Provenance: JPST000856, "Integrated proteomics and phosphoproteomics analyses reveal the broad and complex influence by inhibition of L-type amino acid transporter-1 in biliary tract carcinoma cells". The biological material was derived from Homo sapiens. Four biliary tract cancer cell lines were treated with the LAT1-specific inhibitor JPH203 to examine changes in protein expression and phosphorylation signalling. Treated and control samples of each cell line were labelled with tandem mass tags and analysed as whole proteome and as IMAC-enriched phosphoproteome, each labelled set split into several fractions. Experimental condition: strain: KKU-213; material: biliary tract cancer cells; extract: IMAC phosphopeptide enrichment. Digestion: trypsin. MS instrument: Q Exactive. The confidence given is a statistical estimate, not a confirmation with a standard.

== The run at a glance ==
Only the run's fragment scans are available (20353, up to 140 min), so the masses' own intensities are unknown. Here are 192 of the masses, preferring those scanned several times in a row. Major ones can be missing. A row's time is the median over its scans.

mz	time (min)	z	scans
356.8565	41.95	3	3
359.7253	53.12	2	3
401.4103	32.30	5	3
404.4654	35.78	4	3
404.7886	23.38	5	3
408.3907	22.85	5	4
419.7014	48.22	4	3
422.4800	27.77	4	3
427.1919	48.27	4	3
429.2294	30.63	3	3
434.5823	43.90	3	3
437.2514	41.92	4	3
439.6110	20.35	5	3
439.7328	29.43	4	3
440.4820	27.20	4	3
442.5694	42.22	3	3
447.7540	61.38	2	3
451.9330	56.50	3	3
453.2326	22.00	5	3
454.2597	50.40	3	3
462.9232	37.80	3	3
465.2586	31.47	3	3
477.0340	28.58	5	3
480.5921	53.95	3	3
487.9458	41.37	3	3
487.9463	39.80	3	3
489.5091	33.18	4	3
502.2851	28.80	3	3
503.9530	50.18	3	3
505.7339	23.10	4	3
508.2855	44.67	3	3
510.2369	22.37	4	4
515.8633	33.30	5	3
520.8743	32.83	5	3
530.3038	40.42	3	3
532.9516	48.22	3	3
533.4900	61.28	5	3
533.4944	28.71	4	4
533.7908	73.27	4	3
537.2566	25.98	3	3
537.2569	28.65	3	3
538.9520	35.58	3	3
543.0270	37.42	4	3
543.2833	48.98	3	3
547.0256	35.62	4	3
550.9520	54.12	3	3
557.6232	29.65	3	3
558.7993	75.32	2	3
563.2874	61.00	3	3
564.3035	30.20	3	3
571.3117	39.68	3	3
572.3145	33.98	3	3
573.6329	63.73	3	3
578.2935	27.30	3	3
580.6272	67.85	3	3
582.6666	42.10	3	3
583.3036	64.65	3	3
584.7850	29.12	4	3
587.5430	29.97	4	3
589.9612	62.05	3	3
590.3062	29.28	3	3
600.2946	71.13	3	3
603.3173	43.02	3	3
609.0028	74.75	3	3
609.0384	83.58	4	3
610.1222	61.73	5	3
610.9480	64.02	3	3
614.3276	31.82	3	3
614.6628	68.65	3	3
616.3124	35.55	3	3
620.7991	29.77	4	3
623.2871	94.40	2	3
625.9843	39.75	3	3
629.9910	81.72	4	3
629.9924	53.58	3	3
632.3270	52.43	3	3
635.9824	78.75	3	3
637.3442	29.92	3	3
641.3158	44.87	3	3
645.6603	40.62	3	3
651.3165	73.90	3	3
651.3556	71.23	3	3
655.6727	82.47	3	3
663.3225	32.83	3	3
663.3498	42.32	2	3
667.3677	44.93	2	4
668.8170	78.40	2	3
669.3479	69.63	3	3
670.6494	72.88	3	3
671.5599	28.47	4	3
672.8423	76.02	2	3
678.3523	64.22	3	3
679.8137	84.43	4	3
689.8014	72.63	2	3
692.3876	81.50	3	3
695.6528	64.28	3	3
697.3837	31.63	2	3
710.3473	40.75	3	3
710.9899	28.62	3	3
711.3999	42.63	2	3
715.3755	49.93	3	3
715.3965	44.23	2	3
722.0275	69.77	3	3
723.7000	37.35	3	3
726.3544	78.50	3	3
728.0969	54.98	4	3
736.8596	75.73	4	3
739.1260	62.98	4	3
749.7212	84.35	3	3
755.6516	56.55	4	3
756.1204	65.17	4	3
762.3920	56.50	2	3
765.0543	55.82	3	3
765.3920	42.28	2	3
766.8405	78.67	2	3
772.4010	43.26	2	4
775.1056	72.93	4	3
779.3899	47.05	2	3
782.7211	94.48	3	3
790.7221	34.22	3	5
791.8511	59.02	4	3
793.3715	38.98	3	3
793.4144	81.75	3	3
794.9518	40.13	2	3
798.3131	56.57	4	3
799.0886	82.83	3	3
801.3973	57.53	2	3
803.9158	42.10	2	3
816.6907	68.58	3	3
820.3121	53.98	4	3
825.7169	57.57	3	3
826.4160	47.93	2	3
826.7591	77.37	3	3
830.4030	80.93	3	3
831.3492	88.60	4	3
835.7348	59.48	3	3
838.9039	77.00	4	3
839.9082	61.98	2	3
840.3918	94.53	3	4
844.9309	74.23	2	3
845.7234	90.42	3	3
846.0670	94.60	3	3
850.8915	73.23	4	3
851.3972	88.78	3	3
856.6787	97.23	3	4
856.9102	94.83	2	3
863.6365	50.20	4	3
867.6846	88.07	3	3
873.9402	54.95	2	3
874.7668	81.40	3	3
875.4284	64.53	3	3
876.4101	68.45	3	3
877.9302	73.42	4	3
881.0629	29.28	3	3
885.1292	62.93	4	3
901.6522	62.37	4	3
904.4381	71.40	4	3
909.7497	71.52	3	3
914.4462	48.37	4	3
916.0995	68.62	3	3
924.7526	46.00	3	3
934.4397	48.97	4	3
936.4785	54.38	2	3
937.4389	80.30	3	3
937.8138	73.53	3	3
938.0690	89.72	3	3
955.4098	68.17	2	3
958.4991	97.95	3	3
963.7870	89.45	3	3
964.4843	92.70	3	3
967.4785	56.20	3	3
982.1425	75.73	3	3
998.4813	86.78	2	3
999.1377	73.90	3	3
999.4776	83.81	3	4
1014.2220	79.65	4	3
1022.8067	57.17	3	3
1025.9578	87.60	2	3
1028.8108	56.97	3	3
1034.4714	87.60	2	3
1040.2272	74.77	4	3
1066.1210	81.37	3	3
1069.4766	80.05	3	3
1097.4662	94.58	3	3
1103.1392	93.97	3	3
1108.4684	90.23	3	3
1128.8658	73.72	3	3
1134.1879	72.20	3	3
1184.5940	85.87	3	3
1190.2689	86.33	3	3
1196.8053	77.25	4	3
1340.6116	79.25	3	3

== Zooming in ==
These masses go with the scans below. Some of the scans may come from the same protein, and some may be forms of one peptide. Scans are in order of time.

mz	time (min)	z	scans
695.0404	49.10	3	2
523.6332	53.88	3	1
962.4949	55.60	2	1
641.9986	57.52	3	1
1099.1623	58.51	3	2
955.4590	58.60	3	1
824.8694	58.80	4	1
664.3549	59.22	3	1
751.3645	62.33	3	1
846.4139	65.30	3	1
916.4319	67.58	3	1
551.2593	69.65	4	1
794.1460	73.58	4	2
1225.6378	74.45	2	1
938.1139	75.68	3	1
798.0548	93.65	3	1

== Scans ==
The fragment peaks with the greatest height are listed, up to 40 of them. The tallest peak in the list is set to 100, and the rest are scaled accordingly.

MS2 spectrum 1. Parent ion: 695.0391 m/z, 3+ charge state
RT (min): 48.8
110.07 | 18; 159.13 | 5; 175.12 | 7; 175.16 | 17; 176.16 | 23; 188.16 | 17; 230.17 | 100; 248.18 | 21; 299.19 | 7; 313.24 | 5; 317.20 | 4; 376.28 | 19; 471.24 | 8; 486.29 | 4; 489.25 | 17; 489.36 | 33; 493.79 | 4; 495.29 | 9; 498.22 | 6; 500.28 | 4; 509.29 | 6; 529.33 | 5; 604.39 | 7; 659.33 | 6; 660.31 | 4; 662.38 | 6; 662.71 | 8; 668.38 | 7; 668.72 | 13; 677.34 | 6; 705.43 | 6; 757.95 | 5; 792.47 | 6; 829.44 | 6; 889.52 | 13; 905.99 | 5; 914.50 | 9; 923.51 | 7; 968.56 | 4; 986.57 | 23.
Leading candidate: [TMT6plex]-S[Phospho]GN[Deamidated]GNK[TMT6plex]PPSTDLK[TMT6plex] [90%]
Source protein: Ras-related protein Rab-13 (RAB13, P51153)
Assigned peaks:
| m/z | ion |
|---|---|
| 230.17 | whole tag |
| 376.28 | y1+ |
| 471.24 | b3-H3PO4+ |
| 489.36 | y2+ |
| 493.79 | y7++ |
| 498.22 | internal-PPSTD |
| 500.28 | b6-H3PO4++ |
| 529.33 | internal-GNK[TMT6plex] |
| 604.39 | y3+ |
| 662.38 | prec-H3PO4+++ |
| 662.71 | prec-H3PO4+++ M+1 |
| 705.43 | y4+ |
| 757.95 | y10++ |
| 792.47 | y5+ |
| 889.52 | y6+ |
| 968.56 | y7-H2O+ |
| 986.57 | y7+ |

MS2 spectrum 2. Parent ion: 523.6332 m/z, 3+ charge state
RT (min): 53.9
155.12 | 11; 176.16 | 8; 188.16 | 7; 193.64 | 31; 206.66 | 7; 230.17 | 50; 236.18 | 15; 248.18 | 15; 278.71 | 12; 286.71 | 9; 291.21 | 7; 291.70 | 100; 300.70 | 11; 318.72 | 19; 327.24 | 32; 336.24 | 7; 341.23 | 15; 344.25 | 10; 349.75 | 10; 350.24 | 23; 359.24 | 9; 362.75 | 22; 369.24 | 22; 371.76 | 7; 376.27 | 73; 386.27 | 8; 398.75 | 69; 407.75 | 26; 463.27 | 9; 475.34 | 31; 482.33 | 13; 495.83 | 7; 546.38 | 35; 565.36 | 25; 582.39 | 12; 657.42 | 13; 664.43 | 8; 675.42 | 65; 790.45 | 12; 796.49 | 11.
Leading candidate: [TMT6plex]-IRT[Phospho]VDIEGK[TMT6plex] [55%]; [TMT6plex]-IRT[Phospho]VDEIGK[TMT6plex] [35%]; [TMT6plex]-RIT[Phospho]VDIEGK[TMT6plex] [5%]
Two adjacent residues could be the other way round.
Source protein: Ras-related protein Rab-13 (RAB13, P51153), if the peptide is right
Assigned peaks for the first candidate:
| m/z | ion |
|---|---|
| 230.17 | whole tag |
| 291.70 | b3-H3PO4++ |
| 341.23 | b4-H3PO4++ |
| 359.24 | y1-NH3+ |
| 376.27 | y1+ |
| 398.75 | b5-H3PO4++ |
| 482.33 | b2-NH3+ |
| 582.39 | b3-H3PO4+ |
| 657.42 | y4-H2O+ |
| 675.42 | y4+ |
| 790.45 | y5+ |
| 796.49 | b5-H3PO4+ |

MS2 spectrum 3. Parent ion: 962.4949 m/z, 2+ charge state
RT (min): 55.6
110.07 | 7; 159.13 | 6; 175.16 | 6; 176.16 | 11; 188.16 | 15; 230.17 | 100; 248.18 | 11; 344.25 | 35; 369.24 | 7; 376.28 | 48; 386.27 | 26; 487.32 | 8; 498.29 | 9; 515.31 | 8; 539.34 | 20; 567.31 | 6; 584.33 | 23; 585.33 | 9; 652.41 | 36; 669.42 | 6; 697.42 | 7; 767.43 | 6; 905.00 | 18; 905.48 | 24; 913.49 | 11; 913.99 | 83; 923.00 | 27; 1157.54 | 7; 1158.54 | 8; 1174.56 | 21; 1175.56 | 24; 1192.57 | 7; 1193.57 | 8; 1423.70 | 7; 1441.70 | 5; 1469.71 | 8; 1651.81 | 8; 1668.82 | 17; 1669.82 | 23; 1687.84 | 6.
Leading candidate: [TMT6plex]-RES[Phospho]LSTSSDLYK[TMT6plex] [55%]; [TMT6plex]-RESLS[Phospho]TSSDLYK[TMT6plex] [15%]; [TMT6plex]-RESLST[Phospho]SSDLYK[TMT6plex] [15%]; [TMT6plex]-RESLSTSS[Phospho]DLYK[TMT6plex] [10%]
Localization is not certain.
Source protein: Pumilio homolog 2 (PUM2, Q8TB72)
Assigned peaks for the first candidate:
| m/z | ion |
|---|---|
| 230.17 | whole tag |
| 376.28 | y1+ |
| 386.27 | b1+ |
| 487.32 | a2+ |
| 498.29 | b2-NH3+ |
| 515.31 | b2+ |
| 539.34 | y2+ |
| 584.33 | b3-H3PO4+ |
| 697.42 | b4-H3PO4+ |
| 1157.54 | b8+ |
| 1158.54 | b8+ M+1 |

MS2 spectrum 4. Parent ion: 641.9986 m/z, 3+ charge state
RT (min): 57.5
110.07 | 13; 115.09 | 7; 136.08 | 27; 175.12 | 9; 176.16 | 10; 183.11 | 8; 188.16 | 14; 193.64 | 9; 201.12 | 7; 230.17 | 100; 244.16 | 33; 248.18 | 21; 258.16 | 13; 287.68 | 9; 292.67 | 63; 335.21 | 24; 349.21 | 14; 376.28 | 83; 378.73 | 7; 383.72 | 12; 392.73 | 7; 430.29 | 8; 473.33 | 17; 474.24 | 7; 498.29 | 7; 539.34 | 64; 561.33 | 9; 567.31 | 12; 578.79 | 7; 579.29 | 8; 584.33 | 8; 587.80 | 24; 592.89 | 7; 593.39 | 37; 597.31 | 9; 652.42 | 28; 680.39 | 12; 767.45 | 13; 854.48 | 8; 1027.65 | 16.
Leading candidate: [TMT6plex]-RES[Phospho]LSTSSDLYK[TMT6plex] [99%]
Source protein: Pumilio homolog 2 (PUM2, Q8TB72)
Assigned peaks:
| m/z | ion |
|---|---|
| 136.08 | immonium Y |
| 183.11 | internal-LS-H2O |
| 193.64 | b1++ |
| 201.12 | internal-LS |
| 230.17 | whole tag |
| 258.16 | b2++ |
| 292.67 | b3-H3PO4++ |
| 349.21 | b4-H3PO4++ |
| 376.28 | y1+ |
| 392.73 | b5-H3PO4++ |
| 498.29 | b2-NH3+ |
| 539.34 | y2+ |
| 584.33 | b3-H3PO4+ |
| 587.80 | b9-H3PO4++ |
| 652.42 | y3+ |
| 767.45 | y4+ |
| 854.48 | y5+ |

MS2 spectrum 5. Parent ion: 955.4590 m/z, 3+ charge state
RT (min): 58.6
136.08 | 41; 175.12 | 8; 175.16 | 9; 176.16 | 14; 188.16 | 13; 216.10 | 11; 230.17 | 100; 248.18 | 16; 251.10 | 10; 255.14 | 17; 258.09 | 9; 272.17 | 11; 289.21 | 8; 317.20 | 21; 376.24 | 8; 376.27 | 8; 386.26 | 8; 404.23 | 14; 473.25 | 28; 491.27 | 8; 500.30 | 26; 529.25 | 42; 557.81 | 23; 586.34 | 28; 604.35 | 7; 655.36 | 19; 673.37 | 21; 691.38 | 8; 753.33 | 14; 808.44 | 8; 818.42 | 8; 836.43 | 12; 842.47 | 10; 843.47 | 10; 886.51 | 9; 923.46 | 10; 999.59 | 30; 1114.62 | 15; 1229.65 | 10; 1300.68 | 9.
Leading candidate: [TMT6plex]-SSSISYS[Phospho]QESGAAADDIK[TMT6plex]PC[Carbamidomethyl]PR [60%]; [TMT6plex]-SSSISYSQES[Phospho]GAAADDIK[TMT6plex]PC[Carbamidomethyl]PR [30%]; [TMT6plex]-SSSIS[Phospho]YSQESGAAADDIK[TMT6plex]PC[Carbamidomethyl]PR [5%]
Localization is not certain.
Source protein: E3 ubiquitin-protein ligase RNF19A (RNF19A, Q9NV58)
Assigned peaks for the first candidate:
| m/z | ion |
|---|---|
| 136.08 | immonium Y |
| 175.12 | y1+ |
| 216.10 | internal-SGA |
| 230.17 | whole tag |
| 251.10 | internal-SY |
| 255.14 | y2-NH3+ |
| 258.09 | internal-PC[Carbamidomethyl] |
| 272.17 | y2+ |
| 289.21 | a1+ |
| 317.20 | b1+ |
| 376.24 | a2+ |
| 404.23 | b2+ |
| 473.25 | b3-H2O+ |
| 491.27 | b3+ |
| 500.30 | y6++ |
| 529.25 | y4+ |
| 557.81 | y7++ |
| 586.34 | b4-H2O+ |
| 604.35 | b4+ |
| 673.37 | b5-H2O+ |
| 691.38 | b5+ |
| 836.43 | b6-H2O+ |
| 886.51 | y5+ |
| 923.46 | b7-H3PO4+ |
| 999.59 | y6+ |
| 1114.62 | y7+ |
| 1229.65 | y8+ |
| 1300.68 | y9+ |

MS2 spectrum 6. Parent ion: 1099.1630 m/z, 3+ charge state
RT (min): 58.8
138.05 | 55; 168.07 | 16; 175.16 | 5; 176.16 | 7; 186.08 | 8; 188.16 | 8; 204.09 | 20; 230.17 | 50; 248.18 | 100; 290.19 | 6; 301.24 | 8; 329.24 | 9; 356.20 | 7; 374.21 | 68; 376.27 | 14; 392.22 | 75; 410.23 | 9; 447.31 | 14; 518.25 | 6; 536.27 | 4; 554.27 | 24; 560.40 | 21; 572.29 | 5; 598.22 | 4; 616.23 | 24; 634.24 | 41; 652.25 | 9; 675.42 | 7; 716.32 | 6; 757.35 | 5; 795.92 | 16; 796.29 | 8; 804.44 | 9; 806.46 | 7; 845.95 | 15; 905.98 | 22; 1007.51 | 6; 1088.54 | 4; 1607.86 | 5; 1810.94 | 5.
Leading candidate: [TMT6plex]-VNETEMDIAK[TMT6plex] carrying about 1687 Da of N-glycan of unsettled composition, taking the precursor as the M+1 isotope peak [90%]
Source protein: Protein CREG1 (CREG1, O75629)
Assigned peaks:
| m/z | ion |
|---|---|
| 138.05 | ox HexNAc fragment |
| 168.07 | ox HexNAc-2H2O |
| 186.08 | ox HexNAc-H2O |
| 204.09 | ox HexNAc |
| 230.17 | whole tag |
| 301.24 | a1+ |
| 329.24 | b1+ |
| 376.27 | y1+ |
| 447.31 | y2+ |
| 560.40 | y3+ |
| 675.42 | y4+ |
| 804.44 | Y0++ |
| 806.46 | y5+ |
| 905.98 | Y1++ |
| 1007.51 | Y2++ |
| 1088.54 | Y3++ |
| 1607.86 | Y0+ |
| 1810.94 | Y1+ |

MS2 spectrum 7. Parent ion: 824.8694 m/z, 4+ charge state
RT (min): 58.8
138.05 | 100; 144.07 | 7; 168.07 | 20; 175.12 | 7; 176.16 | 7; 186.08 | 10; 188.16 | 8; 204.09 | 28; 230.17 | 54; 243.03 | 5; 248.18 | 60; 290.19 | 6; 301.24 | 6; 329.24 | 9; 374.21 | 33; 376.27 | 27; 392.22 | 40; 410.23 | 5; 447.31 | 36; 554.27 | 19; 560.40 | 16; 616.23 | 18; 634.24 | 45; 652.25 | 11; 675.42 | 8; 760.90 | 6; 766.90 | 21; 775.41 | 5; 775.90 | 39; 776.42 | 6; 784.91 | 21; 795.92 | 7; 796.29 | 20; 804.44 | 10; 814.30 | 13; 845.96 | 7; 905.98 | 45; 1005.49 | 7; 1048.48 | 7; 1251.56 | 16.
Leading candidate: [TMT6plex]-VNETEMDIAK[TMT6plex], glycosylated (about 1687 Da of glycan, composition uncertain), taking the precursor as the M+2 isotope peak [90%]
Source protein: Protein CREG1 (CREG1, O75629)
Assigned peaks:
| m/z | ion |
|---|---|
| 138.05 | ox HexNAc fragment |
| 144.07 | ox HexNAc fragment |
| 168.07 | ox HexNAc-2H2O |
| 186.08 | ox HexNAc-H2O |
| 204.09 | ox HexNAc |
| 230.17 | whole tag |
| 301.24 | a1+ |
| 329.24 | b1+ |
| 376.27 | y1+ |
| 447.31 | y2+ |
| 560.40 | y3+ |
| 675.42 | y4+ |
| 804.44 | Y0++ |
| 905.98 | Y1++ |
| 1048.48 | b7+ |

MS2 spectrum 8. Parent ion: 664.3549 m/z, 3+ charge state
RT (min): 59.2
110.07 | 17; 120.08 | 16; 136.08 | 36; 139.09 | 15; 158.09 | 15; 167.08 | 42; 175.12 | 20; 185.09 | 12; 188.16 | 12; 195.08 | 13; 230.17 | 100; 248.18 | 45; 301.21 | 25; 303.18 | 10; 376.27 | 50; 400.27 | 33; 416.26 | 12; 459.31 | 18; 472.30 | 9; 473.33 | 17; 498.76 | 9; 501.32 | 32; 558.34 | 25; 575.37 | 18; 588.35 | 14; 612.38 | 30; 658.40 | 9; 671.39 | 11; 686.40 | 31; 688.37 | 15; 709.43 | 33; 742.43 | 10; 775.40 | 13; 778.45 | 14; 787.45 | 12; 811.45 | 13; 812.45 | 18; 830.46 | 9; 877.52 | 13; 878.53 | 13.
Leading candidate: [TMT6plex]-AVTGQTTQVS[Phospho]PPVIAGR [99%]
Source protein: Isoform 3 of Protein lin-54 homolog (LIN54, Q6MZP7-3) (or a close relative)
Assigned peaks:
| m/z | ion |
|---|---|
| 158.09 | y1-NH3+ |
| 175.12 | y1+ |
| 230.17 | whole tag |
| 301.21 | b1+ |
| 303.18 | y3+ |
| 400.27 | b2+ |
| 416.26 | y4+ |
| 473.33 | a3+ |
| 501.32 | b3+ |
| 558.34 | b4+ |
| 612.38 | y6+ |
| 658.40 | a5+ |
| 686.40 | b5+ |
| 709.43 | y7+ |
| 778.45 | y8-H3PO4+ |
| 787.45 | b6+ |
| 877.52 | y9-H3PO4+ |
| 878.53 | y9-H3PO4+ M+1 |

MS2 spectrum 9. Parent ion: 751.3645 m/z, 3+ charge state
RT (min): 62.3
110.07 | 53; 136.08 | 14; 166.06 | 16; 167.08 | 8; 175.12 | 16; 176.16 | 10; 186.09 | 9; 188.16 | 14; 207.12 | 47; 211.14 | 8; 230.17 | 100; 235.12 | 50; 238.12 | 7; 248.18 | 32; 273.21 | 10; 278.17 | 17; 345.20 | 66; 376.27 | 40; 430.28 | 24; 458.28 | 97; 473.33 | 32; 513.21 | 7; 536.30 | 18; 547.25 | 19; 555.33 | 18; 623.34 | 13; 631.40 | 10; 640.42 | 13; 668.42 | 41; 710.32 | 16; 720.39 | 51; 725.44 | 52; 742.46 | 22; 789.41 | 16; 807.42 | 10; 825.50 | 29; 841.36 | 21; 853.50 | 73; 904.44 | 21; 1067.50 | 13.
Leading candidate: [TMT6plex]-DLPLGQPHYDS[Phospho]PSC[Carbamidomethyl]K[TMT6plex] [99%]
Source protein: Transcription factor Gibbin (AHDC1, Q5TGY3)
Assigned peaks:
| m/z | ion |
|---|---|
| 110.07 | immonium H |
| 136.08 | immonium Y |
| 186.09 | internal-GQ |
| 207.12 | internal-PH-CO |
| 211.14 | internal-LP |
| 230.17 | whole tag |
| 235.12 | internal-PH |
| 345.20 | b1+ |
| 376.27 | y1+ |
| 430.28 | a2+ |
| 458.28 | b2+ |
| 513.21 | internal-PHYD |
| 536.30 | y2+ |
| 555.33 | b3+ |
| 623.34 | y3+ |
| 640.42 | a4+ |
| 668.42 | b4+ |
| 720.39 | y4+ |
| 725.44 | b5+ |
| 789.41 | y5-H3PO4+ |
| 825.50 | a6+ |
| 853.50 | b6+ |
| 904.44 | y6-H3PO4+ |
| 1067.50 | y7-H3PO4+ |

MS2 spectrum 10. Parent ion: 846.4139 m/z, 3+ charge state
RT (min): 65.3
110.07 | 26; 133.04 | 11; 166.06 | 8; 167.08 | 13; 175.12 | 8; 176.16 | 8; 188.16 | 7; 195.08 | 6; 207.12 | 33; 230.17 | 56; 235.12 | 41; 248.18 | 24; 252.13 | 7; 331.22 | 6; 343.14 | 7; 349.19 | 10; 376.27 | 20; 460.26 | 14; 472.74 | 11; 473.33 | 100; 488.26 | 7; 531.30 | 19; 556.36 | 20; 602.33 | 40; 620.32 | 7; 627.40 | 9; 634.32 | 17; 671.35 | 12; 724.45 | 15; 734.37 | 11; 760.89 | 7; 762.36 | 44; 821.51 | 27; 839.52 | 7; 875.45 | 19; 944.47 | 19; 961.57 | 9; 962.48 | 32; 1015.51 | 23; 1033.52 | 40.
Leading candidate: [TMT6plex]-TEAAC[Carbamidomethyl]LSAPHLAS[Phospho]PPAT[Phospho]PK[TMT6plex] [99%]
Source protein: Transcription factor Gibbin (AHDC1, Q5TGY3)
Assigned peaks:
| m/z | ion |
|---|---|
| 110.07 | immonium H |
| 133.04 | immonium C(cam) |
| 207.12 | internal-PH-CO |
| 230.17 | whole tag |
| 235.12 | internal-PH |
| 331.22 | b1+ |
| 376.27 | y1+ |
| 460.26 | b2+ |
| 473.33 | y2+ |
| 531.30 | b3+ |
| 556.36 | y3-H3PO4+ |
| 602.33 | b4+ |
| 627.40 | y4-H3PO4+ |
| 634.32 | b10++ |
| 724.45 | y5-H3PO4+ |
| 734.37 | a5+ |
| 760.89 | b13-H3PO4++ |
| 762.36 | b5+ |
| 821.51 | y6-H3PO4+ |
| 875.45 | b6+ |
| 944.47 | b7-H2O+ |
| 962.48 | b7+ |
| 1015.51 | b8-H2O+ |
| 1033.52 | b8+ |

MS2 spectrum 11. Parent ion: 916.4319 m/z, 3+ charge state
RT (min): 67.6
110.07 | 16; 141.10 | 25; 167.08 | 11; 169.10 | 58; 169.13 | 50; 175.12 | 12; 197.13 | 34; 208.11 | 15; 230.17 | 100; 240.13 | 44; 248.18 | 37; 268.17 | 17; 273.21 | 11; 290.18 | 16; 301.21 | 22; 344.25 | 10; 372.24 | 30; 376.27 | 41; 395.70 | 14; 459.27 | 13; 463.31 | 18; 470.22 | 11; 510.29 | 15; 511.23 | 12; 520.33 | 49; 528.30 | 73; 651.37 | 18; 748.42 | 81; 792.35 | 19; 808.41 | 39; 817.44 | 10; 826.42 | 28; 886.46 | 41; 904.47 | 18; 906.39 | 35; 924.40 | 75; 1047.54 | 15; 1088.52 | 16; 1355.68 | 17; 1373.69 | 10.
Leading candidate: [TMT6plex]-AASS[Phospho]PSNPAALPVASDSS[Phospho]PMGSK[TMT6plex] [90%]; [TMT6plex]-AASS[Phospho]PSNPAALPVASDS[Phospho]SPMGSK[TMT6plex] [5%]
Localization is not certain.
Source protein: Retinoic acid-induced protein 1 (RAI1, Q7Z5J4)
Assigned peaks for the first candidate:
| m/z | ion |
|---|---|
| 141.10 | internal-PA-CO |
| 169.10 | internal-PA |
| 169.13 | internal-PV-CO |
| 197.13 | internal-PV |
| 230.17 | whole tag |
| 240.13 | internal-PAA |
| 268.17 | internal-PVA |
| 273.21 | a1+ |
| 301.21 | b1+ |
| 344.25 | a2+ |
| 372.24 | b2+ |
| 376.27 | y1+ |
| 459.27 | b3+ |
| 463.31 | y2+ |
| 470.22 | internal-PVASD |
| 520.33 | y3+ |
| 528.30 | b4-H3PO4+ |
| 651.37 | y4+ |
| 748.42 | y5+ |
| 792.35 | b6-H2O+ |
| 817.44 | y6-H3PO4+ |
| 826.42 | b7-H3PO4+ |
| 904.47 | y7-H3PO4+ |
| 906.39 | b7-H2O+ |
| 924.40 | b7+ |

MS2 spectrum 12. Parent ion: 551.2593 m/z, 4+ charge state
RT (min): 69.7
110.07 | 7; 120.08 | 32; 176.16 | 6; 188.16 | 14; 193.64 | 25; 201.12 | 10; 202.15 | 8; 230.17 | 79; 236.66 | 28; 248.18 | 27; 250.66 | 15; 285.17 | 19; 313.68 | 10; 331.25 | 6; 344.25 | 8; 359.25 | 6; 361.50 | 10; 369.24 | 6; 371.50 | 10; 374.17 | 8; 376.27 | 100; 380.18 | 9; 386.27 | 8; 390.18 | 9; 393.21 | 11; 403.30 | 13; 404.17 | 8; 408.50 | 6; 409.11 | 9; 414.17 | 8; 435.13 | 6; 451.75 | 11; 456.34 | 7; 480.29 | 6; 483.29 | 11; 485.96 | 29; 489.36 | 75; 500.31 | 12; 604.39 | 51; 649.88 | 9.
Leading candidate: [TMT6plex]-RNWRPY[Phospho]C[Carbamidomethyl]GM[Oxidation]LS[Phospho]K[TMT6plex] [90%]
Source protein: Exosome complex exonuclease RRP44 (DIS3, Q9Y2L1)
Assigned peaks:
| m/z | ion |
|---|---|
| 193.64 | b1++ |
| 230.17 | whole tag |
| 250.66 | b2++ |
| 359.25 | y1-NH3+ |
| 376.27 | y1+ |
| 386.27 | b1+ |
| 483.29 | b2-NH3+ |
| 500.31 | b2+ |

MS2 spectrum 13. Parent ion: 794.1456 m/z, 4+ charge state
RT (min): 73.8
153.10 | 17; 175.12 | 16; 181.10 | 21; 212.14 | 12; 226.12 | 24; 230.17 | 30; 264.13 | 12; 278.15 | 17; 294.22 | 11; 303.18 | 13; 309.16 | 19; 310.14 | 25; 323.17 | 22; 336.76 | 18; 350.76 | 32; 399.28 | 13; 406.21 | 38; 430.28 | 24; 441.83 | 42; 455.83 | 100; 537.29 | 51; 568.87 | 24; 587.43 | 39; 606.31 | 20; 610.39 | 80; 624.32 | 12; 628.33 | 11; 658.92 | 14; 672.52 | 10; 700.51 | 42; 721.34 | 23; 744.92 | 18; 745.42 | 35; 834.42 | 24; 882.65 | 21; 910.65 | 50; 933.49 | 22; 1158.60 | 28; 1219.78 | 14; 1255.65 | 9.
Leading candidate: [TMT6plex]-K[TMT6plex]IPIPET[Phospho]PPQT[Phospho]PPQVLDS[Phospho]PHQR [99%]
Source protein: Connector enhancer of kinase suppressor of ras 1 (CNKSR1, Q969H4)
Assigned peaks:
| m/z | ion |
|---|---|
| 175.12 | y1+ |
| 226.12 | internal-PQ |
| 230.17 | whole tag |
| 294.22 | b1++ |
| 303.18 | y2+ |
| 323.17 | internal-PPQ |
| 350.76 | b2++ |
| 399.28 | b3++ |
| 455.83 | b4++ |
| 537.29 | y4+ |
| 568.87 | b6++ |
| 587.43 | b1+ |
| 606.31 | y5-H3PO4+ |
| 610.39 | b7-H3PO4++ |
| 628.33 | y11-H3PO4++ |
| 658.92 | b8-H3PO4++ |
| 672.52 | a2+ |
| 700.51 | b2+ |
| 721.34 | y6-H3PO4+ |
| 834.42 | y7-H3PO4+ |
| 882.65 | a4+ |
| 910.65 | b4+ |
| 933.49 | y8-H3PO4+ |
| 1158.60 | y10-H3PO4+ |
| 1219.78 | b7-H3PO4+ |
| 1255.65 | y11-H3PO4+ |

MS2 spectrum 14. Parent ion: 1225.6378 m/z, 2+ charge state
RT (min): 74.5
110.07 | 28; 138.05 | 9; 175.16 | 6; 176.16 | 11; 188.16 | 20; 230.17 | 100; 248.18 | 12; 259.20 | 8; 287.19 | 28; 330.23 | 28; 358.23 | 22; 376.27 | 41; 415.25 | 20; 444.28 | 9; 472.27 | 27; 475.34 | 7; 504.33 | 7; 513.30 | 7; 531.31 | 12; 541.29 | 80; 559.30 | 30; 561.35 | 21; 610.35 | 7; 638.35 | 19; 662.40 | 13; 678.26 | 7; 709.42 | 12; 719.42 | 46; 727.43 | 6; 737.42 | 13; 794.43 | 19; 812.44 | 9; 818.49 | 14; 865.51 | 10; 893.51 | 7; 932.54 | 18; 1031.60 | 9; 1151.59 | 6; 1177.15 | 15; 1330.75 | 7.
Leading candidate: [TMT6plex]-GAGGS[Phospho]PVGVEEGLVNVGTGQK[TMT6plex] [99%]
Source protein: Retinoic acid-induced protein 1 (RAI1, Q7Z5J4)
Assigned peaks:
| m/z | ion |
|---|---|
| 230.17 | whole tag |
| 259.20 | a1+ |
| 287.19 | b1+ |
| 330.23 | a2+ |
| 358.23 | b2+ |
| 376.27 | y1+ |
| 415.25 | b3+ |
| 444.28 | a4+ |
| 472.27 | b4+ |
| 504.33 | y2+ |
| 541.29 | b5-H3PO4+ |
| 561.35 | y3+ |
| 638.35 | b6-H3PO4+ |
| 662.40 | y4+ |
| 719.42 | y5+ |
| 737.42 | b7-H3PO4+ |
| 794.43 | b8-H3PO4+ |
| 818.49 | y6+ |
| 893.51 | b9-H3PO4+ |
| 932.54 | y7+ |
| 1031.60 | y8+ |
| 1151.59 | b11-H3PO4+ |
| 1330.75 | y11+ |

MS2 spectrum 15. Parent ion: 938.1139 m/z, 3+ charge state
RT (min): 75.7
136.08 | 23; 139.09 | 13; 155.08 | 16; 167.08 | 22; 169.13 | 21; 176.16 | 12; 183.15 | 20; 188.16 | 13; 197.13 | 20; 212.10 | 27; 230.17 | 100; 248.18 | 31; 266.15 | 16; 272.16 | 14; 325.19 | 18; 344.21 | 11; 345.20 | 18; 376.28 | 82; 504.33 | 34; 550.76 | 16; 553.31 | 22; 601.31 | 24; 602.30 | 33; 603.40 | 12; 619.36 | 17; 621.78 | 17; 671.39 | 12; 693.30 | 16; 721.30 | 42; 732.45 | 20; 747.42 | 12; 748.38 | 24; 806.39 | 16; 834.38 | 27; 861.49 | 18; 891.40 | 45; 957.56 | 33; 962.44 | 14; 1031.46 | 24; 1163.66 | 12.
Leading candidate: [TMT6plex]-NC[Carbamidomethyl]GC[Carbamidomethyl]LGAS[Phospho]PNLEQLQEENLK[TMT6plex] [90%]
Source protein: Arginine--tRNA ligase, cytoplasmic (RARS1, P54136)
Assigned peaks:
| m/z | ion |
|---|---|
| 230.17 | whole tag |
| 325.19 | internal-PNL |
| 344.21 | b1+ |
| 376.28 | y1+ |
| 603.40 | y3+ |
| 693.30 | a4+ |
| 721.30 | b4+ |
| 732.45 | y4+ |
| 806.39 | a5+ |
| 834.38 | b5+ |
| 861.49 | y5+ |
| 891.40 | b6+ |
| 962.44 | b7+ |
| 1031.46 | b8-H3PO4+ |

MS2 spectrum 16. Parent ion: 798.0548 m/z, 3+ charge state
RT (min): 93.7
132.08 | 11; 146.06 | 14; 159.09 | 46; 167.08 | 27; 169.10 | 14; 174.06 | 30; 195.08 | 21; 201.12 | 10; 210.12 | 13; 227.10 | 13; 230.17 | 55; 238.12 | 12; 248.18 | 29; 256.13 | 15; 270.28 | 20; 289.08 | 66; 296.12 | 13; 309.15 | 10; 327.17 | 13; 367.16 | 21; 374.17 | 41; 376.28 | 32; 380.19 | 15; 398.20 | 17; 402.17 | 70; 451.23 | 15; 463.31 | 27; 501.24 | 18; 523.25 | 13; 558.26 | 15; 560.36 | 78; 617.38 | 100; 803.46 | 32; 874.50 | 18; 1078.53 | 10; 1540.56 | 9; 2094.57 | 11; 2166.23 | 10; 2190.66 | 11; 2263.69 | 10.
Leading candidate: [Acetyl]-MDLVGVAS[Phospho]PEPGTAAAWGPSK[TMT6plex] [75%]; [Acetyl]-MDLVGVASPEPGT[Phospho]AAAWGPSK[TMT6plex] [20%]
Localization is not certain.
Source protein: Serine/threonine-protein kinase RIO3 (RIOK3, O14730)
Assigned peaks for the first candidate:
| m/z | ion |
|---|---|
| 146.06 | a1+ |
| 159.09 | immonium W |
| 174.06 | b1+ |
| 227.10 | internal-PE |
| 230.17 | whole tag |
| 238.12 | internal-PGT-H2O |
| 256.13 | internal-PGT |
| 289.08 | b2+ |
| 327.17 | internal-PGTA |
| 374.17 | a3+ |
| 376.28 | y1+ |
| 398.20 | internal-PGTAA |
| 402.17 | b3+ |
| 463.31 | y2+ |
| 501.24 | b4+ |
| 558.26 | b5+ |
| 560.36 | y3+ |
| 617.38 | y4+ |
| 803.46 | y5+ |
| 874.50 | y6+ |

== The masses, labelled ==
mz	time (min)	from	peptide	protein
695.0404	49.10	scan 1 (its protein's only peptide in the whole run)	[TMT6plex]-S[Phospho]GN[Deamidated]GNK[TMT6plex]PPSTDLK[TMT6plex]	RAB13 (rests on one peptide)
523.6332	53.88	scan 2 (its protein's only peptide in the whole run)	[TMT6plex]-IRT[Phospho]VDIEGK[TMT6plex] (uncertain)	RAB13, if the peptide is right (rests on one peptide)
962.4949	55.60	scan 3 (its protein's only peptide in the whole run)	[TMT6plex]-RES[Phospho]LSTSSDLYK[TMT6plex] (site uncertain)	PUM2 (rests on one peptide)
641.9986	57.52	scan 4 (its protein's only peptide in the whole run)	[TMT6plex]-RES[Phospho]LSTSSDLYK[TMT6plex]	PUM2 (rests on one peptide)
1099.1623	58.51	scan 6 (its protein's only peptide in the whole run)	[TMT6plex]-VNETEMDIAK[TMT6plex] with an N-glycan of about 1687 Da, composition not settled, taking the precursor as the M+1 isotope peak	CREG1 (rests on one peptide)
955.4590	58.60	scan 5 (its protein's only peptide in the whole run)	[TMT6plex]-SSSISYS[Phospho]QESGAAADDIK[TMT6plex]PC[Carbamidomethyl]PR (site uncertain)	RNF19A (rests on one peptide)
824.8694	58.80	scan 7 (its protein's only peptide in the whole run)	[TMT6plex]-VNETEMDIAK[TMT6plex] plus an N-glycan near 1687 Da; its composition is open, taking the precursor as the M+2 isotope peak	CREG1 (rests on one peptide)
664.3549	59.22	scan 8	[TMT6plex]-AVTGQTTQVS[Phospho]PPVIAGR	LIN54 (or a close relative)
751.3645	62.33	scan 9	[TMT6plex]-DLPLGQPHYDS[Phospho]PSC[Carbamidomethyl]K[TMT6plex]	AHDC1
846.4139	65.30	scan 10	[TMT6plex]-TEAAC[Carbamidomethyl]LSAPHLAS[Phospho]PPAT[Phospho]PK[TMT6plex]	AHDC1
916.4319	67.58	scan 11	[TMT6plex]-AASS[Phospho]PSNPAALPVASDSS[Phospho]PMGSK[TMT6plex] (site uncertain)	RAI1
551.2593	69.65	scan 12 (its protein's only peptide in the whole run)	[TMT6plex]-RNWRPY[Phospho]C[Carbamidomethyl]GM[Oxidation]LS[Phospho]K[TMT6plex]	DIS3 (rests on one peptide)
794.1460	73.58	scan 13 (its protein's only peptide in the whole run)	[TMT6plex]-K[TMT6plex]IPIPET[Phospho]PPQT[Phospho]PPQVLDS[Phospho]PHQR	CNKSR1 (rests on one peptide)
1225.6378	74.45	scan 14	[TMT6plex]-GAGGS[Phospho]PVGVEEGLVNVGTGQK[TMT6plex]	RAI1
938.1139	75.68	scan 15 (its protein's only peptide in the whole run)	[TMT6plex]-NC[Carbamidomethyl]GC[Carbamidomethyl]LGAS[Phospho]PNLEQLQEENLK[TMT6plex]	RARS1 (rests on one peptide)
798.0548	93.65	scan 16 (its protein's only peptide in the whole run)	[Acetyl]-MDLVGVAS[Phospho]PEPGTAAAWGPSK[TMT6plex] (site uncertain)	RIOK3 (rests on one peptide)

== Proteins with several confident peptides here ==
- Scans 9 and 10: 2 peptides of Transcription factor Gibbin (AHDC1, Q5TGY3). These scans cover residues 1448-1462 and 1495-1513 of its 1603 residues.
- Scans 11 and 14: 2 peptides of Retinoic acid-induced protein 1 (RAI1, Q7Z5J4). These scans cover residues 1105-1127 and 1370-1390 of its 1906 residues.